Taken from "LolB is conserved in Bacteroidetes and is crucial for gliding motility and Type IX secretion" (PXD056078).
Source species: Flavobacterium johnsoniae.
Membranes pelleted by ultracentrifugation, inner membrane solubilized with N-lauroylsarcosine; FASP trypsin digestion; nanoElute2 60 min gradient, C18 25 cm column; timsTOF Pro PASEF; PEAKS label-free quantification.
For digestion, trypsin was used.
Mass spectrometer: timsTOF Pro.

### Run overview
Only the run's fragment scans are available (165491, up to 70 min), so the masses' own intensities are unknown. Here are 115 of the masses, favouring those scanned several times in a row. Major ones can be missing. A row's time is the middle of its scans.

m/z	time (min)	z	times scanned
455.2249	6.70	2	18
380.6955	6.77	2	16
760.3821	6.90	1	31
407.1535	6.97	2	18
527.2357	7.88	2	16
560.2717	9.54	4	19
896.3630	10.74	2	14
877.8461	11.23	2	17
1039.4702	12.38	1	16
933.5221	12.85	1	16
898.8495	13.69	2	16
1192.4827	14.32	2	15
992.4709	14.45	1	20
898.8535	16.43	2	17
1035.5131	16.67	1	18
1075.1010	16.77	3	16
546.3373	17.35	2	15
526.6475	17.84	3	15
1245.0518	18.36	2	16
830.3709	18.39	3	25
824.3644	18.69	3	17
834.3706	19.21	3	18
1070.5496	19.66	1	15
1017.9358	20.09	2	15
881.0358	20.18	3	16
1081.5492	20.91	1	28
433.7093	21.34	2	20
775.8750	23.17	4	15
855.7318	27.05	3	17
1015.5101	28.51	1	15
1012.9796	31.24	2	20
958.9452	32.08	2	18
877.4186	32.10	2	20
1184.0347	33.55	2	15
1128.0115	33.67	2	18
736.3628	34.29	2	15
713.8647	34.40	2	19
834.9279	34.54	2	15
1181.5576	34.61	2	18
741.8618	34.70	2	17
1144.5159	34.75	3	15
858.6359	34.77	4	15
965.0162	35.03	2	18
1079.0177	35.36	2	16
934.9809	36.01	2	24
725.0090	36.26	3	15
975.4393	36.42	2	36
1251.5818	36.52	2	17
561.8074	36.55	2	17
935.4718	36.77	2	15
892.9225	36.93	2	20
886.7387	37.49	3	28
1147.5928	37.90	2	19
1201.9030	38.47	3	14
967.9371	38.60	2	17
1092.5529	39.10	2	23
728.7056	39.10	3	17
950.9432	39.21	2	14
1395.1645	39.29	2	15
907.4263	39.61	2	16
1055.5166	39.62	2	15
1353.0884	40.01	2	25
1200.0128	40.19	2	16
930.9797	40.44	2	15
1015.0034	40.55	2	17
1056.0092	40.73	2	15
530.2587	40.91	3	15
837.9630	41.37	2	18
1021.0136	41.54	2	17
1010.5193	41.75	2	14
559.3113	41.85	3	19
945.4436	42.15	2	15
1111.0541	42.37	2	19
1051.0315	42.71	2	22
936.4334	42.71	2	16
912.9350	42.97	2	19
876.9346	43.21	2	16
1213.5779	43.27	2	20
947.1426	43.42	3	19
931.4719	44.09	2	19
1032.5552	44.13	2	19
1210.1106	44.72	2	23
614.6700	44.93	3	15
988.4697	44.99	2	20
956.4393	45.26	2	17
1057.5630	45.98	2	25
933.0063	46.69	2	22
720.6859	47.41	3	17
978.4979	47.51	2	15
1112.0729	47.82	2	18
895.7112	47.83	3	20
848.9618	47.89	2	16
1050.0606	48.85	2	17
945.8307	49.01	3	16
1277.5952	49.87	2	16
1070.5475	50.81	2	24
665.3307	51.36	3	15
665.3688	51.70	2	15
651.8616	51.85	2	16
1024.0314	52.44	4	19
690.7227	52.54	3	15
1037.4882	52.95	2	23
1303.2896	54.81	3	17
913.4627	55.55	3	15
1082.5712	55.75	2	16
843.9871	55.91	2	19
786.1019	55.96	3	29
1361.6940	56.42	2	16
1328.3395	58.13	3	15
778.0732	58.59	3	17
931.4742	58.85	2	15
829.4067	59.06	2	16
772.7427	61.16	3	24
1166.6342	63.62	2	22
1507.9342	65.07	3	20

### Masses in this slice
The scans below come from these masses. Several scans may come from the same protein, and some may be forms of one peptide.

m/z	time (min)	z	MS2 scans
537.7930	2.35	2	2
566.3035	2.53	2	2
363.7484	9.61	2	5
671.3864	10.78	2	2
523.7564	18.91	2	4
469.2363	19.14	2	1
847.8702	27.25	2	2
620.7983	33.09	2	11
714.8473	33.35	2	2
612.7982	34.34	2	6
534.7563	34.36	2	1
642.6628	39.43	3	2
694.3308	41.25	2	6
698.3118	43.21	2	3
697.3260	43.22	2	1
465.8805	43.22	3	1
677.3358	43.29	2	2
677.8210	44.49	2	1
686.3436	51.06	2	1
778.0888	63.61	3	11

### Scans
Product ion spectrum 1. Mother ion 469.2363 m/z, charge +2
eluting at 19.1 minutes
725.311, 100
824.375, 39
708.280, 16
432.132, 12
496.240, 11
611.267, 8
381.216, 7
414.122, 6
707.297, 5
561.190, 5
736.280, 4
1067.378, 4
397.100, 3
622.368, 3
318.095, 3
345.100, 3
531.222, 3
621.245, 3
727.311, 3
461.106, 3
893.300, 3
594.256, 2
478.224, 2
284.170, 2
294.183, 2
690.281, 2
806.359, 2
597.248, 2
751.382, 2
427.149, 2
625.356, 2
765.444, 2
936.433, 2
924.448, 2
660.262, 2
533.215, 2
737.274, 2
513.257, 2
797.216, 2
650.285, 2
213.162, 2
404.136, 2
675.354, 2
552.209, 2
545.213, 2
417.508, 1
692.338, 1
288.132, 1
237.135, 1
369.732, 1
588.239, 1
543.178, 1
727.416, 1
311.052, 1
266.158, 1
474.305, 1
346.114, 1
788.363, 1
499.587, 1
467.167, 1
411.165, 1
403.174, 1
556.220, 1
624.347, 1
Possible identities: {"LVNDDSFK": "99%"}
Protein: RagB/SusD domain protein (Fjoh_4558, A5FB66)
Peak assignments:
y6	725.31
y7	824.38
y6-NH3	708.28
y4	496.24
y5	611.27
y3	381.22
y6-H2O	707.30
int. DDS	318.10
y4-H2O	478.22
y2	294.18
y7-H2O	806.36
b2	213.16

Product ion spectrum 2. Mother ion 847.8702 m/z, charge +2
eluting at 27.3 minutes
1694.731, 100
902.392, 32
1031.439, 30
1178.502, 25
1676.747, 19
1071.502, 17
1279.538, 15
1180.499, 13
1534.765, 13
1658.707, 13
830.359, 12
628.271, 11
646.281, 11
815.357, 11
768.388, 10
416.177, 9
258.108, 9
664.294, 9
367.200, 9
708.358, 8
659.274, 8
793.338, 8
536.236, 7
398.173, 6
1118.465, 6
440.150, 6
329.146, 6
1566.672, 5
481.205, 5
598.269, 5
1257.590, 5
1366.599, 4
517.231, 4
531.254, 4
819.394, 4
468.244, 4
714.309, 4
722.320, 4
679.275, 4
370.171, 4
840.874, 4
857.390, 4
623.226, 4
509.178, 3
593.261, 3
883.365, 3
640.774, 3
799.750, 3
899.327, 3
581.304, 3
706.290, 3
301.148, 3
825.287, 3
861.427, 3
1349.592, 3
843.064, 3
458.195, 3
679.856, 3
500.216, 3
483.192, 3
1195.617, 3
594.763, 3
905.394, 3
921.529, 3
Possible identities: {"AGEASTFESTDMTGYK": "99%"}
Protein: RagB/SusD domain protein (Fjoh_4558, A5FB66)
Peak assignments:
p	1694.73
y8	902.39
y9	1031.44
y10	1178.50
y11	1279.54
b7-H2O	646.28
y7	815.36
b5	416.18
b3	258.11
b7	664.29
y3	367.20
b8	793.34
b5-H2O	398.17
b4	329.15
y14	1566.67
y12	1366.60
b6	517.23
y4	468.24
y6	714.31
a4	301.15

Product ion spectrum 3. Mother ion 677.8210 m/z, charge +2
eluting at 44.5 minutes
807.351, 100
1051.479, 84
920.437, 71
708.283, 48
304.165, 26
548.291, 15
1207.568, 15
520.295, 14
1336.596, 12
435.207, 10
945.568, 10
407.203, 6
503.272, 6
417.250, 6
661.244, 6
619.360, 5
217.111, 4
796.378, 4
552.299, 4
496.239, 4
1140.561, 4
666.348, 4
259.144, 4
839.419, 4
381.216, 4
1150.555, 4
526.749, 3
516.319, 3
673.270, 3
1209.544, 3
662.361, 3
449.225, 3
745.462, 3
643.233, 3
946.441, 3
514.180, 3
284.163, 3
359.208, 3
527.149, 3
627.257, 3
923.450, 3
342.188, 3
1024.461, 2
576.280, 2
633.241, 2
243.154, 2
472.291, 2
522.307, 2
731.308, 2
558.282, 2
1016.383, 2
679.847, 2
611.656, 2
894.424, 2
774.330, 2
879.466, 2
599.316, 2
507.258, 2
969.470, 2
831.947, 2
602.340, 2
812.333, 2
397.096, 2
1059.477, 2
Possible identities: {"FGVMLVN(-nh3)DDSFK": "75%"}
Protein: RagB/SusD domain protein (Fjoh_4558, A5FB66), if the peptide is right
Peak assignments:
y7	807.35
y9	1051.48
y8	920.44
y6	708.28
b3	304.17
b5	548.29
y11	1207.57
a5	520.30
b4	435.21
y4	496.24
y3	381.22
y10	1150.56

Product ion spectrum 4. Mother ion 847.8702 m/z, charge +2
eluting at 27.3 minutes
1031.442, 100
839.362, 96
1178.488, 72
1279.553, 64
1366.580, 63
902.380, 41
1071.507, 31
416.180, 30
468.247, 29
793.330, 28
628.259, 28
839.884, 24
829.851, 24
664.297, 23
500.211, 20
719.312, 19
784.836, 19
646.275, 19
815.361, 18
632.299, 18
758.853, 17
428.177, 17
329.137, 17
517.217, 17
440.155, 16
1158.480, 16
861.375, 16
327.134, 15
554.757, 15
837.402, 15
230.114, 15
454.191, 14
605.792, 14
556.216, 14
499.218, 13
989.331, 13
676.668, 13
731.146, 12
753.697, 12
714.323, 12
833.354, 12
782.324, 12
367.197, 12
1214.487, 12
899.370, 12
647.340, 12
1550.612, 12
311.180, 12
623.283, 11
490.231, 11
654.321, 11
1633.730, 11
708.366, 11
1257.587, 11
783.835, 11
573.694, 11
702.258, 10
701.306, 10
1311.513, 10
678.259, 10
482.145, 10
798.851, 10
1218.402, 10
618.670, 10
The same precursor as scan 2 and at about the same time. Shared peaks include that scan's y4, y6, y7, y8, y9, y10, y11 and y12.
Possible identities: {"AGEASTFESTDMTGYK": "99%"}
Protein: RagB/SusD domain protein (Fjoh_4558, A5FB66)
Peak assignments:
y9	1031.44
p-NH3(2+)	839.36
y10	1178.49
y11	1279.55
y12	1366.58
y8	902.38
b5	416.18
y4	468.25
b8	793.33
b7	664.30
y13(2+)	719.31
b7-H2O	646.28
y7	815.36
b6	517.22
a3	230.11
b6-H2O	499.22
y6	714.32
y3	367.20
y14(2+)	783.84

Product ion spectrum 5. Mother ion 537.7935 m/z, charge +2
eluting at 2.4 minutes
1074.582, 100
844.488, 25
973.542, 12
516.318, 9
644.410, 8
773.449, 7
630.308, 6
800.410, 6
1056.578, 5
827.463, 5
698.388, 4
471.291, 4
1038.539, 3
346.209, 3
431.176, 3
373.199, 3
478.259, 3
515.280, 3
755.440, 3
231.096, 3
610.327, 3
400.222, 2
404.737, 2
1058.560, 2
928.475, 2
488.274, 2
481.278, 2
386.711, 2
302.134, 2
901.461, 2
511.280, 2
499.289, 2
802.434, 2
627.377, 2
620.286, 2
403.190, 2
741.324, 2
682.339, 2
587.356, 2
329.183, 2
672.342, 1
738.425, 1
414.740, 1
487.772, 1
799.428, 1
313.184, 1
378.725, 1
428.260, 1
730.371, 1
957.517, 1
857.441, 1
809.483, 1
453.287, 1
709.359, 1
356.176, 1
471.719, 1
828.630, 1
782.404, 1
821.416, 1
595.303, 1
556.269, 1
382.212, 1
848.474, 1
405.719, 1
Possible identities: {"TEAEKAVAQK": "99%"}
Protein: RagB/SusD domain protein (Fjoh_4558, A5FB66)
Peak assignments:
p	1074.58
y8	844.49
y9	973.54
y5	516.32
y6	644.41
y7	773.45
b6	630.31
b8	800.41
y8-NH3	827.46
y3	346.21
b4	431.18
y9-H2O(2+)	478.26
y7-H2O	755.44
b2	231.10
b9	928.48
b3	302.13
y5-NH3	499.29
y6-NH3	627.38
y3-NH3	329.18
b8-H2O	782.40

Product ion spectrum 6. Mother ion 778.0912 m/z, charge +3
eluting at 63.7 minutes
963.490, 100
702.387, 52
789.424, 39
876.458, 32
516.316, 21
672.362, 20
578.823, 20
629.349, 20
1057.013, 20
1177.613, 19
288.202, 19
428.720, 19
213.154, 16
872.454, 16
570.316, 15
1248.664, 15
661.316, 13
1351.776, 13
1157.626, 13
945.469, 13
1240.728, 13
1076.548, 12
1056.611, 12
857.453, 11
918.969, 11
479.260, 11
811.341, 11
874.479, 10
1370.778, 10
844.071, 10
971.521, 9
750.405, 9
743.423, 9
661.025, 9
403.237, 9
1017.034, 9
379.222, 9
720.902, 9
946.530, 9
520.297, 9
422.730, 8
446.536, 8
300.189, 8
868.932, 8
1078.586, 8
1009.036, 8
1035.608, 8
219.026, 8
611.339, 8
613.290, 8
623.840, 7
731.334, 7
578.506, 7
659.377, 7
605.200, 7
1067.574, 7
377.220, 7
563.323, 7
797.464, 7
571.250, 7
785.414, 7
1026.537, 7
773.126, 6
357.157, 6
Possible identities: {"IVSPVYTNPIATISSSWLDIR": "99%"}
Protein: RagB/SusD domain protein (Fjoh_4558, A5FB66)
Peak assignments:
y8	963.49
y5	702.39
y6	789.42
y7	876.46
y4	516.32
y12-H2O(2+)	672.36
y10	1177.61
y2	288.20
y11	1248.66
b13-H2O	1351.78
y8-H2O	945.47
b8-NH3	857.45
y16(2+)	918.97
b8	874.48
b9	971.52
y3	403.24
y18(2+)	1017.03
y13-H2O(2+)	720.90
b3	300.19
b6	659.38
b10-NH3	1067.57

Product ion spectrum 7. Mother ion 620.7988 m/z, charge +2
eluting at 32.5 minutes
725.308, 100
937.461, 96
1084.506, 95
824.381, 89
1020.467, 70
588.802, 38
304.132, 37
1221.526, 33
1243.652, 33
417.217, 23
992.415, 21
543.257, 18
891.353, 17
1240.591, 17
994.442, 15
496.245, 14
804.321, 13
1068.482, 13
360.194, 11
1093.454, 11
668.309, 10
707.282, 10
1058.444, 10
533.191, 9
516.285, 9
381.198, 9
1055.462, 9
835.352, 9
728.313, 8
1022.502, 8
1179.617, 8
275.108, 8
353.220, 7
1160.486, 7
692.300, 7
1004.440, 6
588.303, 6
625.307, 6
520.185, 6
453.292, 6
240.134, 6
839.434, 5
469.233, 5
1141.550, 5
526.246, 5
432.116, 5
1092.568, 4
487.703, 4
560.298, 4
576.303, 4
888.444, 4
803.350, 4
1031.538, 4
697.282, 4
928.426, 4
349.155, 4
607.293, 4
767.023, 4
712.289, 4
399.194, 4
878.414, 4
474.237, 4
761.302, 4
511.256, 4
Against scan 1, this peptide measures about 303.12 Da heavier. Shared peaks include scan 1's y4, y6 and y7. Shifted by that mass: that scan's b2 to 516.29 (b5 here).
Possible identities: {"GVM(ox)LVNDDSFK": "99%"}
Protein: RagB/SusD domain protein (Fjoh_4558, A5FB66)
Peak assignments:
y6	725.31
y8	937.46
y9	1084.51
y7	824.38
p-CH4SO(2+)	588.80
b3	304.13
b4	417.22
p	1240.59
y4	496.25
int. VM(ox)L	360.19
b5	516.29
b4-CH4SO	353.22
b3-CH4SO	240.13
y8(2+)	469.23
int. M(ox)LVN	474.24

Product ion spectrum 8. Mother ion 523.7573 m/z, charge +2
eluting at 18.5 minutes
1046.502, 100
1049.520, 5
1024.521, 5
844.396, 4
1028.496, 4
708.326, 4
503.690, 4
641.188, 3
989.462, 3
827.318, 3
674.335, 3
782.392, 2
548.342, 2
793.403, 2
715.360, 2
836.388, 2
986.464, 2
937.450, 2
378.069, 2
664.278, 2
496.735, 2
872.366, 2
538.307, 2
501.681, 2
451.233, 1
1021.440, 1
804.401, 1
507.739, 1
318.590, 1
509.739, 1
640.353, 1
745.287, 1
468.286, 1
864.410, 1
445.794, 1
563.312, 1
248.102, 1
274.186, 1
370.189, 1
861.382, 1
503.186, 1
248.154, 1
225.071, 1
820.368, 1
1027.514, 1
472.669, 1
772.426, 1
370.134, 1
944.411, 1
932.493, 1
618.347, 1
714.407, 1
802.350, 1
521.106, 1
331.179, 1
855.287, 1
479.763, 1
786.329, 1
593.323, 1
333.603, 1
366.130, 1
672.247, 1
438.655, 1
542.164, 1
Possible identities: {"GKYESWVR with a sodium ion in place of a proton (+21.982 Da); the site is not settled": "30%"}
Protein: RagB/SusD domain protein (Fjoh_4558, A5FB66), if the peptide is right
Peak assignments:
p	1046.50
y7	989.46
y2	274.19
y6	861.38
b3-H2O	331.18

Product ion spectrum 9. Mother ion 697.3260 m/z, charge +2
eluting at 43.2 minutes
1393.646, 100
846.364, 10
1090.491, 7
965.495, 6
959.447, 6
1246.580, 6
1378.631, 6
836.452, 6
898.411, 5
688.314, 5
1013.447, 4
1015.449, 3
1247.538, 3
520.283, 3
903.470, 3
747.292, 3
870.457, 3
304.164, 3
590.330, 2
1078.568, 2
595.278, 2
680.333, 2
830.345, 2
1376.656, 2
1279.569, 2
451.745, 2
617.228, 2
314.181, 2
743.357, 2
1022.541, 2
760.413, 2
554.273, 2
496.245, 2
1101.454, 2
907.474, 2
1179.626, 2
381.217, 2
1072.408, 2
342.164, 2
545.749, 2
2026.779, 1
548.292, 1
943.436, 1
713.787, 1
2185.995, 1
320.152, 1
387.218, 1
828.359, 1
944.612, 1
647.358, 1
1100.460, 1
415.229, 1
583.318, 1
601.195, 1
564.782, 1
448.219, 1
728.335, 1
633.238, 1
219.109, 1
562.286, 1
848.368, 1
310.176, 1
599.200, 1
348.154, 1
Against scan 7, this peptide measures about 153.05 Da heavier. Shared peaks include scan 7's y4. Shifted by that mass, divided by the ion's charge: that scan's y8 to 1090.49 (y9 here), y8(2+) to 545.75 (y9(2+) here).
Possible identities: {"FGVMLVNDDSFK with a sodium ion in place of a proton (+21.982 Da); the site is not settled": "90%"}
Protein: RagB/SusD domain protein (Fjoh_4558, A5FB66)
Peak assignments:
p	1393.65
y7	846.36
y9	1090.49
y8	959.45
y11	1246.58
b8	898.41
p-H2O(2+)	688.31
b9	1013.45
b11	1247.54
y6	747.29
b3	304.16
y10(2+)	595.28
y4	496.25
y3	381.22
y9(2+)	545.75
b5	548.29
y7-H2O	828.36
b6	647.36
b10	1100.46

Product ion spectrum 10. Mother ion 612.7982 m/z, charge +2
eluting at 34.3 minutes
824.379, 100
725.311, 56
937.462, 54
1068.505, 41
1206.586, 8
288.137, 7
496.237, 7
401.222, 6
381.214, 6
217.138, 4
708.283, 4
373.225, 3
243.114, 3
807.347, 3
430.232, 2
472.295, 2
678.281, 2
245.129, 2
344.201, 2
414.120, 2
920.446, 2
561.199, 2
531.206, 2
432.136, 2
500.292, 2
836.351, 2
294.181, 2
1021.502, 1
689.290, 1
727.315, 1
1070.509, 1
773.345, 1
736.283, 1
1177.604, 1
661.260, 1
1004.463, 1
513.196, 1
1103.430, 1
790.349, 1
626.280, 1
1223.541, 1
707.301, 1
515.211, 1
Against scan 7, this peptide measures about 16.00 Da lighter. Recurring here: scan 7's y4, y6, y7 and y8. Moved by the same mass: that scan's b3 to 288.14, b4 to 401.22, b5 to 500.29, y9 to 1068.51.
Possible identities: {"GVMLVNDDSFK": "99%"}
Protein: RagB/SusD domain protein (Fjoh_4558, A5FB66)
Peak assignments:
y7	824.38
y6	725.31
y8	937.46
y9	1068.51
b3	288.14
y4	496.24
b4	401.22
y3	381.21
y6-NH3	708.28
a4	373.23
y7-NH3	807.35
a5	472.30
int. VML	344.20
int. NDDS	432.14
b5	500.29
y2	294.18
y6-H2O	707.30

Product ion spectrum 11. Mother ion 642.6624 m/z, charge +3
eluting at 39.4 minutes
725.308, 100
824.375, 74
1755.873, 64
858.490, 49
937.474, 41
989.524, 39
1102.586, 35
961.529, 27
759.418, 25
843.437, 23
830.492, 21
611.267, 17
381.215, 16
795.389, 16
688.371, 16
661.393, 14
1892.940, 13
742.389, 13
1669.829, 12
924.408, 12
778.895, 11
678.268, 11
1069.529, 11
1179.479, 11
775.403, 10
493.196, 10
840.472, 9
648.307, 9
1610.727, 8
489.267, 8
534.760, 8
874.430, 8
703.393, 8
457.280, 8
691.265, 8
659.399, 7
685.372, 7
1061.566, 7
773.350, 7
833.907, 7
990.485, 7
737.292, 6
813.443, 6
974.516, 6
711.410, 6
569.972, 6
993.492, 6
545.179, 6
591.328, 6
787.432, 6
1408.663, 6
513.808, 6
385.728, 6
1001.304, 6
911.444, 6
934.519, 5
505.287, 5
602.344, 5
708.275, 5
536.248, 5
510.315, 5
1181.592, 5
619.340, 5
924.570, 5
Against scan 10, the neutral mass is about 701.38 Da heavier. Recurring here: that scan's y3, y6, y7 and y8. Shifted by that mass: scan 10's b3 to 989.52 (b9 here), b4 to 1102.59 (b10 here).
Possible identities: {"AVAQK(cam)FGVMLVNDDSFK": "70%"}
Protein: RagB/SusD domain protein (Fjoh_4558, A5FB66), if the peptide is right
Peak assignments:
y6	725.31
y7	824.38
y15	1755.87
b8	858.49
y8	937.47
b9	989.52
b10	1102.59
a9	961.53
b7	759.42
a8	830.49
y5	611.27
y3	381.22
b7-NH3	742.39
y13(2+)	778.90
b8-H2O	840.47
y9(2+)	534.76
b6-NH3	685.37
y14-H2O(2+)	833.91
y6-NH3	708.28

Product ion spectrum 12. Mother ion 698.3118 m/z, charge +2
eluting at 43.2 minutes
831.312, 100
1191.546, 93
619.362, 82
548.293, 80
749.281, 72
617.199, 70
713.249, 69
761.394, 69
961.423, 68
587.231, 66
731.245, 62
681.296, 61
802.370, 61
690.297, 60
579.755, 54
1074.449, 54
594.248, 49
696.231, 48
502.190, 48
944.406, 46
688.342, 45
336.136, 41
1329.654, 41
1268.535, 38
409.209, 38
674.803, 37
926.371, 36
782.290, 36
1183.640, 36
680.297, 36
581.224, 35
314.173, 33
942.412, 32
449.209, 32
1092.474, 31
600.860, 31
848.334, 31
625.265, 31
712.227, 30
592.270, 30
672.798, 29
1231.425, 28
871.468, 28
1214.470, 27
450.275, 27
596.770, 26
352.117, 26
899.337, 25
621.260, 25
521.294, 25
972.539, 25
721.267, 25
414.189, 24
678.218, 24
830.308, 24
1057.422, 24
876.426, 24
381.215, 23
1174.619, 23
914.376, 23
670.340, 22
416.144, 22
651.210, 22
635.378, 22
Against scan 9, the neutral mass is about 1.97 Da heavier. The peaks in common include scan 9's b5 and y3. Moved by the same mass: that scan's y6 to 749.28, y7 to 848.33, y8 to 961.42, y9 to 1092.47.
Possible identities: {"FGVMLVNDDSFK + an aluminium ion in place of three protons (+23.958 Da) (site open)": "90%"}
Protein: RagB/SusD domain protein (Fjoh_4558, A5FB66)
Peak assignments:
y7-NH3	831.31
y10	1191.55
b5	548.29
y6	749.28
b7	761.39
y8	961.42
y6-H2O	731.25
y9-H2O	1074.45
y4-H2O	502.19
y8-NH3	944.41
y9	1092.47
y7	848.33
b8	876.43
y3	381.22

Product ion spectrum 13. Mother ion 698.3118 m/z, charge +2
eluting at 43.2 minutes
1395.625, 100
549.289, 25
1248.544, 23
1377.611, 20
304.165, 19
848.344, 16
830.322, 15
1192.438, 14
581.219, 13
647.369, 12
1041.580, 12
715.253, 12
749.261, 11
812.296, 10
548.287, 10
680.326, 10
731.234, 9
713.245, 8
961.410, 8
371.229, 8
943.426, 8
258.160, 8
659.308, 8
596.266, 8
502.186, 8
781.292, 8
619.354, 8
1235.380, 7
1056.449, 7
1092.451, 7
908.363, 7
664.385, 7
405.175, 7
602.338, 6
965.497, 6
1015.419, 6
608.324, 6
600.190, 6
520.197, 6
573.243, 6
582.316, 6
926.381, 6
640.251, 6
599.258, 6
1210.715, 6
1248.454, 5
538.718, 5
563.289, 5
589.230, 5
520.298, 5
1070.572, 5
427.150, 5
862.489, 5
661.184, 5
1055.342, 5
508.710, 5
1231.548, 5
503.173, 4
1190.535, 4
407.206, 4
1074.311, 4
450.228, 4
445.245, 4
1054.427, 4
The same precursor as scan 12 and at about the same time. Recurring here: that scan's b5, y7, y8 and y9.
Possible identities: {"FGVMLVNDDSFK plus an aluminium ion in place of three protons (+23.958 Da), site not determined": "90%"}
Protein: RagB/SusD domain protein (Fjoh_4558, A5FB66)
Peak assignments:
y11	1248.54
b3	304.17
y7	848.34
y7-H2O	830.32
b6	647.37
y6	749.26
b5	548.29
y8	961.41
y8-H2O	943.43
y10(2+)	596.27
y4-H2O	502.19
y9	1092.45
b9	1015.42
y4	520.20
y11-NH3	1231.55
y4-NH3	503.17

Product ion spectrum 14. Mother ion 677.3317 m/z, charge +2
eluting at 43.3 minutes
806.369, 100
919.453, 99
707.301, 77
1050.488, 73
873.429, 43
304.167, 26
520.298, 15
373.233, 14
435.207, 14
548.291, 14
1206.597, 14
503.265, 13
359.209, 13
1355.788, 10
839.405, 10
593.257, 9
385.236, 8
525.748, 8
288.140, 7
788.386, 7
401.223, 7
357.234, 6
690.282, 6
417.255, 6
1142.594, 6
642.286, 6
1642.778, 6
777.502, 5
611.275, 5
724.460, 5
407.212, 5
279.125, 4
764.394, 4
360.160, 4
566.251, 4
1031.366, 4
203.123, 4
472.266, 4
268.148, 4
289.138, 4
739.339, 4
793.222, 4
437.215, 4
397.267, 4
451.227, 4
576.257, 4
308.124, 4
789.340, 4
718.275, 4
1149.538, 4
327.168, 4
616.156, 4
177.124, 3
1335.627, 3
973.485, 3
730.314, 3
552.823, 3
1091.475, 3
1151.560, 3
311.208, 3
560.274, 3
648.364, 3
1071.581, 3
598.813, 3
Possible identities: {"FGVMLVNDDS(-h2o)FK": "30%", "FGVMLVND(-h2o)DSFK": "30%", "FGVMLVNDD(-h2o)SFK": "30%"}
The fragments leave the site open.
Protein: RagB/SusD domain protein (Fjoh_4558, A5FB66)
Peak assignments (top candidate):
y7	806.37
y8	919.45
y6	707.30
y9	1050.49
b3	304.17
a5	520.30
b4	435.21
b5	548.29
y5	593.26
y9(2+)	525.75
int. GVM	288.14
int. GVML	401.22
a4	407.21
y8-H2O(2+)	451.23
y7-NH3	789.34

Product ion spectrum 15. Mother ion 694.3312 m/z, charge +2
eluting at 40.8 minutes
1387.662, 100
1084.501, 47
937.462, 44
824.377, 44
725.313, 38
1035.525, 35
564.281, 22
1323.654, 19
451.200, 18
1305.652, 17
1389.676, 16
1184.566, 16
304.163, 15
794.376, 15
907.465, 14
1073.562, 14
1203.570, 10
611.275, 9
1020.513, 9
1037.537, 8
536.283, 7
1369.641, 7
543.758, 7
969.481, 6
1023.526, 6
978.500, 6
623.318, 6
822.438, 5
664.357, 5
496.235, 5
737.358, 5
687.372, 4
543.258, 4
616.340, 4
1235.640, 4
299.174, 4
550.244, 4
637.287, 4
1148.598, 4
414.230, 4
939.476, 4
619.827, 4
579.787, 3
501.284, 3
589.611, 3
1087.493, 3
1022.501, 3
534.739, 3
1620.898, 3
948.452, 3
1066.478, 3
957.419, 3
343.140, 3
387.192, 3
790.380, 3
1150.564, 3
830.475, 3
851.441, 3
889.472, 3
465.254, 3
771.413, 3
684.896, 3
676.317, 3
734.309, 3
Compared with scan 7, the neutral mass is about 147.06 Da heavier. Recurring here: scan 7's y4, y6, y7, y8 and y9. Moved by the same mass: scan 7's b3 to 451.20 (b4 here), b4 to 564.28 (b5 here).
Possible identities: {"FGVM(ox)LVNDDSFK": "99%"}
Protein: RagB/SusD domain protein (Fjoh_4558, A5FB66)
Peak assignments:
p	1387.66
y9	1084.50
y8	937.46
y7	824.38
y6	725.31
b5	564.28
b4	451.20
b3	304.16
y5	611.28
y4	496.24
y9-H2O	1066.48

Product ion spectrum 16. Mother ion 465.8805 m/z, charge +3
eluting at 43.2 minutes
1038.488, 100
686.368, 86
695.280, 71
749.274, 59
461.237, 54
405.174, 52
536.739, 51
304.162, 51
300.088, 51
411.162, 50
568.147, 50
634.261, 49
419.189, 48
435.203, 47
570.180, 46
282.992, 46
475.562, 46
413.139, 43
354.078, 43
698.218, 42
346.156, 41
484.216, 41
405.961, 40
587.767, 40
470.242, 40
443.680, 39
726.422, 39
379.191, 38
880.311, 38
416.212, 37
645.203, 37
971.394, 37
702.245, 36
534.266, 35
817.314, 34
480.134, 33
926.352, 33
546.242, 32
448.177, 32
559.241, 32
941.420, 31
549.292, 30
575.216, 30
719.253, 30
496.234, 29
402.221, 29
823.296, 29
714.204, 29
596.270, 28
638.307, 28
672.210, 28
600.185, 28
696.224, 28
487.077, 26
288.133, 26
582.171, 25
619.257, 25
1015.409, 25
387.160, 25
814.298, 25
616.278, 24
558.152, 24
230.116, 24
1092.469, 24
Possible identities: {"FGVMLVNDDSFK, carrying an aluminium ion in place of three protons (+23.958 Da) at an undetermined site": "40%"}
Protein: RagB/SusD domain protein (Fjoh_4558, A5FB66), if the peptide is right
Peak assignments:
y6	749.27
b3	304.16
b4	435.20
y4	496.23
y10(2+)	596.27
b9	1015.41
y11-NH3(2+)	616.28
y9	1092.47

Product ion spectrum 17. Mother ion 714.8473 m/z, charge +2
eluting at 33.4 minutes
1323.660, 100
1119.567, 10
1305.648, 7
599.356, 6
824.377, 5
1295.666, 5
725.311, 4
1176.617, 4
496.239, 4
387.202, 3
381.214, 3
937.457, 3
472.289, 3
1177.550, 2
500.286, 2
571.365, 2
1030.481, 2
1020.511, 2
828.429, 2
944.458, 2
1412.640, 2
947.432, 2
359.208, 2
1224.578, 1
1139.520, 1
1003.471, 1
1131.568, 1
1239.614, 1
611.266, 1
Possible identities: {"(cam)-FGVMLVNDDSFK": "25%", "FGVM(cam)LVNDDSFK": "15%"}
The fragments leave the site open.
Protein: RagB/SusD domain protein (Fjoh_4558, A5FB66), if the peptide is right
Peak assignments (top candidate):
y7	824.38
y6	725.31
y4	496.24
y3	381.21
y8	937.46
b9-H2O	1030.48
y11	1224.58
y5	611.27

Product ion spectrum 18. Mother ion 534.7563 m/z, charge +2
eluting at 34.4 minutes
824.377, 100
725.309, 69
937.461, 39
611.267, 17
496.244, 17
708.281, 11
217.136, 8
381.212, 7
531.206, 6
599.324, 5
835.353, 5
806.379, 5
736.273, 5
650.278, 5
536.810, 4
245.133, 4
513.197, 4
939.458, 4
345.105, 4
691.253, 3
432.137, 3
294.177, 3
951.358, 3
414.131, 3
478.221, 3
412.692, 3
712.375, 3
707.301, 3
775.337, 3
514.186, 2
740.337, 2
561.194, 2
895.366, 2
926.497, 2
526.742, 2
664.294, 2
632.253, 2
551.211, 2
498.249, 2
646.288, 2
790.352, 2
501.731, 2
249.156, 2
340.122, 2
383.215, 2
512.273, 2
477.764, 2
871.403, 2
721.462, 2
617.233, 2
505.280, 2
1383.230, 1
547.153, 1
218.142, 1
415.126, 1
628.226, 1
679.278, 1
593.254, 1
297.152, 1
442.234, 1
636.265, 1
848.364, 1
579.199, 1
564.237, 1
Compared with scan 1, this peptide measures about 131.04 Da heavier. The peaks in common include that scan's y2, y3, y4, y5, y6 and y7.
Possible identities: {"MLVNDDSFK": "99%"}
Protein: RagB/SusD domain protein (Fjoh_4558, A5FB66)
Peak assignments:
y7	824.38
y6	725.31
y8	937.46
y5	611.27
y4	496.24
y6-NH3	708.28
a2	217.14
y3	381.21
b2	245.13
int. NDD	345.11
int. NDDS	432.14
y2	294.18
y7(2+)	412.69
y6-H2O	707.30
a2 isotope	218.14
y5-H2O	593.25

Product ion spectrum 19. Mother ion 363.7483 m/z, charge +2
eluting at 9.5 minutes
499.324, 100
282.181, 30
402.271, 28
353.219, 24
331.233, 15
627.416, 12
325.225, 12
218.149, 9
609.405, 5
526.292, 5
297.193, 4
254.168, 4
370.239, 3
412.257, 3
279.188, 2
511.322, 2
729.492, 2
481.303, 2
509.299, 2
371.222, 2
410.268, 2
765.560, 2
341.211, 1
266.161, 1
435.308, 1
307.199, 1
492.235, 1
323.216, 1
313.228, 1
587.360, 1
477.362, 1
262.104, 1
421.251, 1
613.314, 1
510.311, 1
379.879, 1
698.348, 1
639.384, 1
Possible identities: {"VKPALAK": "99%"}
Protein: RagB/SusD domain protein (Fjoh_4558, A5FB66)
Peak assignments:
y5	499.32
b6-NH3(2+)	282.18
y4	402.27
int. PALA	353.22
y3	331.23
y6	627.42
b3	325.23
y2	218.15
int. KPA	297.19

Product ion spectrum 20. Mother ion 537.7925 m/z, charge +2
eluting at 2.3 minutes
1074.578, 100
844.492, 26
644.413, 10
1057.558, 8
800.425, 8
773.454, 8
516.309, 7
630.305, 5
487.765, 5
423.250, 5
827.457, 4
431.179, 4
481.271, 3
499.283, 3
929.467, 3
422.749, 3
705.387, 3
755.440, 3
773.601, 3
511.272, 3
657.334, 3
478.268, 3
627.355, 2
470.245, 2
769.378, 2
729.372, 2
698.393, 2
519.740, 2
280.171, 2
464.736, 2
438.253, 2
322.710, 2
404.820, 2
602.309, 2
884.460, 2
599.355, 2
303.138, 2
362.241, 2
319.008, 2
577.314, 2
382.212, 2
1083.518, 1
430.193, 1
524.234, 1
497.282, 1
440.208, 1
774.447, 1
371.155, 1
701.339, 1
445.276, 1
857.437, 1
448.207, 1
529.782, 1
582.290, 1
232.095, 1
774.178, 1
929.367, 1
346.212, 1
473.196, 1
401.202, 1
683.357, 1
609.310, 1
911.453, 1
The same precursor as scan 5 and at about the same time. Recurring here: scan 5's b4, b6, b8, y3, y5, y6, y7 and y8.
Possible identities: {"TEAEKAVAQK": "99%"}
Protein: RagB/SusD domain protein (Fjoh_4558, A5FB66)
Peak assignments:
p	1074.58
y8	844.49
y6	644.41
b8	800.43
y7	773.45
y5	516.31
b6	630.31
y8-NH3	827.46
b4	431.18
y5-NH3	499.28
y8(2+)	422.75
y7-H2O	755.44
y9-H2O(2+)	478.27
b7	729.37
b9(2+)	464.74
y6(2+)	322.71
y4	445.28
y3	346.21
b9-NH3	911.45

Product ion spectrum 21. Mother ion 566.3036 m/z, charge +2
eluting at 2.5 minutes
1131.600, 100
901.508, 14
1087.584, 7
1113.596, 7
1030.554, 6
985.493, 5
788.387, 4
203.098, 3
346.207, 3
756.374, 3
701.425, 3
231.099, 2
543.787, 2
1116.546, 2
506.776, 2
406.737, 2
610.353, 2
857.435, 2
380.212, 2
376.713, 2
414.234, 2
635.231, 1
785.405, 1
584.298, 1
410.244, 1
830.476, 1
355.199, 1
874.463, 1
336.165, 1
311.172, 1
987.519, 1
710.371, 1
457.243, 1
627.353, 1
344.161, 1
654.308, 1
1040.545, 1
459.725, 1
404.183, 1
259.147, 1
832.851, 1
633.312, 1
Against scan 5, this peptide measures about 57.02 Da heavier. The peaks in common include scan 5's b2 and y3. Shifted by that mass: scan 5's b8 to 857.44, b9 to 985.49, y6 to 701.43, y7 to 830.48, y8 to 901.51.
Possible identities: {"TEAEK(cam)AVAQK": "70%"}
Protein: RagB/SusD domain protein (Fjoh_4558, A5FB66), if the peptide is right
Peak assignments:
p	1131.60
y8	901.51
y9	1030.55
b9	985.49
y3	346.21
y6	701.43
b2	231.10
y9-H2O(2+)	506.78
y7-H2O(2+)	406.74
b8	857.44
y7	830.48
int. AEK(cam)A	457.24

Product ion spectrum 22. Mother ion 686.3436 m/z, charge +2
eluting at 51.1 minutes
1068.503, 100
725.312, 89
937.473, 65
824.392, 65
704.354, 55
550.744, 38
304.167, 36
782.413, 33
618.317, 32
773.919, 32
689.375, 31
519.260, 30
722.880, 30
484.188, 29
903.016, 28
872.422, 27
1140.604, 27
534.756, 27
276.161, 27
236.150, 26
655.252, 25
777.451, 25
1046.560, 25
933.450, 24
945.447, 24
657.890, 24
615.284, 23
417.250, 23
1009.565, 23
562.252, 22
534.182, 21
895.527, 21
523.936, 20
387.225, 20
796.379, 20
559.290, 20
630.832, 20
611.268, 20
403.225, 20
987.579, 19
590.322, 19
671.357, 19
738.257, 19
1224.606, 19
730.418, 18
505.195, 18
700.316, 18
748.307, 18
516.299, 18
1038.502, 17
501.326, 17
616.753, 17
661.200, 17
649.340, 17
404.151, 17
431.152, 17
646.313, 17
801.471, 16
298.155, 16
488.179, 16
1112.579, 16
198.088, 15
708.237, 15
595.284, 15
Against scan 15, the neutral mass is about 15.98 Da lighter. Recurring here: that scan's b3, y5, y6, y7 and y8. Shifted by that mass: that scan's y9 to 1068.50.
Possible identities: {"FGVMLVNDDSFK": "90%"}
Protein: RagB/SusD domain protein (Fjoh_4558, A5FB66)
Peak assignments:
y9	1068.50
y6	725.31
y8	937.47
y7	824.39
b3	304.17
y9(2+)	534.76
y5	611.27
y11	1224.61

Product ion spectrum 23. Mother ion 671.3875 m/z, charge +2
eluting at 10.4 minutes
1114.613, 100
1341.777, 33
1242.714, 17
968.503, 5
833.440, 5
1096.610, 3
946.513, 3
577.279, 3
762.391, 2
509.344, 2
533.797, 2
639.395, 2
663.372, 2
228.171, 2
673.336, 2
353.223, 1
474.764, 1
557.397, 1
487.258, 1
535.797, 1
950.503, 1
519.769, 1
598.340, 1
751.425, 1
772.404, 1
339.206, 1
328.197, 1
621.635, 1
Relative to scan 19, the neutral mass is about 615.28 Da heavier. Shifted by that mass: scan 19's y2 to 833.44 (y7 here), y3 to 946.51 (y8 here), y5 to 1114.61 (y10 here), y6 to 1242.71 (y11 here).
Possible identities: {"VKPALAK(cam)TEAEK": "85%"}
Protein: RagB/SusD domain protein (Fjoh_4558, A5FB66)
Peak assignments:
y10	1114.61
p	1341.78
y11	1242.71
y7	833.44
y10-H2O	1096.61
y8	946.51
y5	577.28
y6	762.39
b5	509.34
b2	228.17
b11(2+)	598.34

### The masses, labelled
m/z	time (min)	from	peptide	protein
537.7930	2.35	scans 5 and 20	TEAEKAVAQK	RagB/SusD domain protein (A5FB66)
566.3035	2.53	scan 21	TEAEK(cam)AVAQK (uncertain)	RagB/SusD domain protein (A5FB66), if the peptide is right
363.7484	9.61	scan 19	VKPALAK	RagB/SusD domain protein (A5FB66)
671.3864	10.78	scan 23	VKPALAK(cam)TEAEK	RagB/SusD domain protein (A5FB66)
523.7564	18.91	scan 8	GKYESWVR, carrying a sodium ion in place of a proton (+21.982 Da) at an undetermined site (only a guess)	RagB/SusD domain protein (A5FB66), if the peptide is right
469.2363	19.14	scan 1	LVNDDSFK	RagB/SusD domain protein (A5FB66)
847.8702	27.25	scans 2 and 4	AGEASTFESTDMTGYK	RagB/SusD domain protein (A5FB66)
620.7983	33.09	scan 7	GVM(ox)LVNDDSFK	RagB/SusD domain protein (A5FB66)
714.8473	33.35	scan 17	(cam)-FGVMLVNDDSFK (only a guess)	RagB/SusD domain protein (A5FB66), if the peptide is right
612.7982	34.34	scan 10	GVMLVNDDSFK	RagB/SusD domain protein (A5FB66)
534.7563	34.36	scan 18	MLVNDDSFK	RagB/SusD domain protein (A5FB66)
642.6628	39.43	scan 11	AVAQK(cam)FGVMLVNDDSFK (uncertain)	RagB/SusD domain protein (A5FB66), if the peptide is right
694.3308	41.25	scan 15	FGVM(ox)LVNDDSFK	RagB/SusD domain protein (A5FB66)
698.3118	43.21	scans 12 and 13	FGVMLVNDDSFK with an aluminium ion in place of three protons (+23.958 Da) (unlocalised)	RagB/SusD domain protein (A5FB66)
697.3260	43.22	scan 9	FGVMLVNDDSFK, carrying a sodium ion in place of a proton (+21.982 Da) at an undetermined site	RagB/SusD domain protein (A5FB66)
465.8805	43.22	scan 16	FGVMLVNDDSFK with an aluminium ion in place of three protons (+23.958 Da) (unlocalised) (only a guess)	RagB/SusD domain protein (A5FB66), if the peptide is right
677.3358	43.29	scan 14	FGVMLVNDDS(-h2o)FK (site uncertain)	RagB/SusD domain protein (A5FB66)
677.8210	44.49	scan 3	FGVMLVN(-nh3)DDSFK (uncertain)	RagB/SusD domain protein (A5FB66), if the peptide is right
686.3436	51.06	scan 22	FGVMLVNDDSFK	RagB/SusD domain protein (A5FB66)
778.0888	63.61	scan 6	IVSPVYTNPIATISSSWLDIR	RagB/SusD domain protein (A5FB66)

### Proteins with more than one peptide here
- Scans 1, 2, 4, 5, 6, 7, 9, 10, 12, 13, 14, 15, 18, 19, 20, 22 and 23: 9 peptides of RagB/SusD domain protein (Fjoh_4558, A5FB66). These scans cover residues 196-211 and 235-284 of its 526 residues. Scans 3, 8, 11, 16, 17 and 21 may belong here too.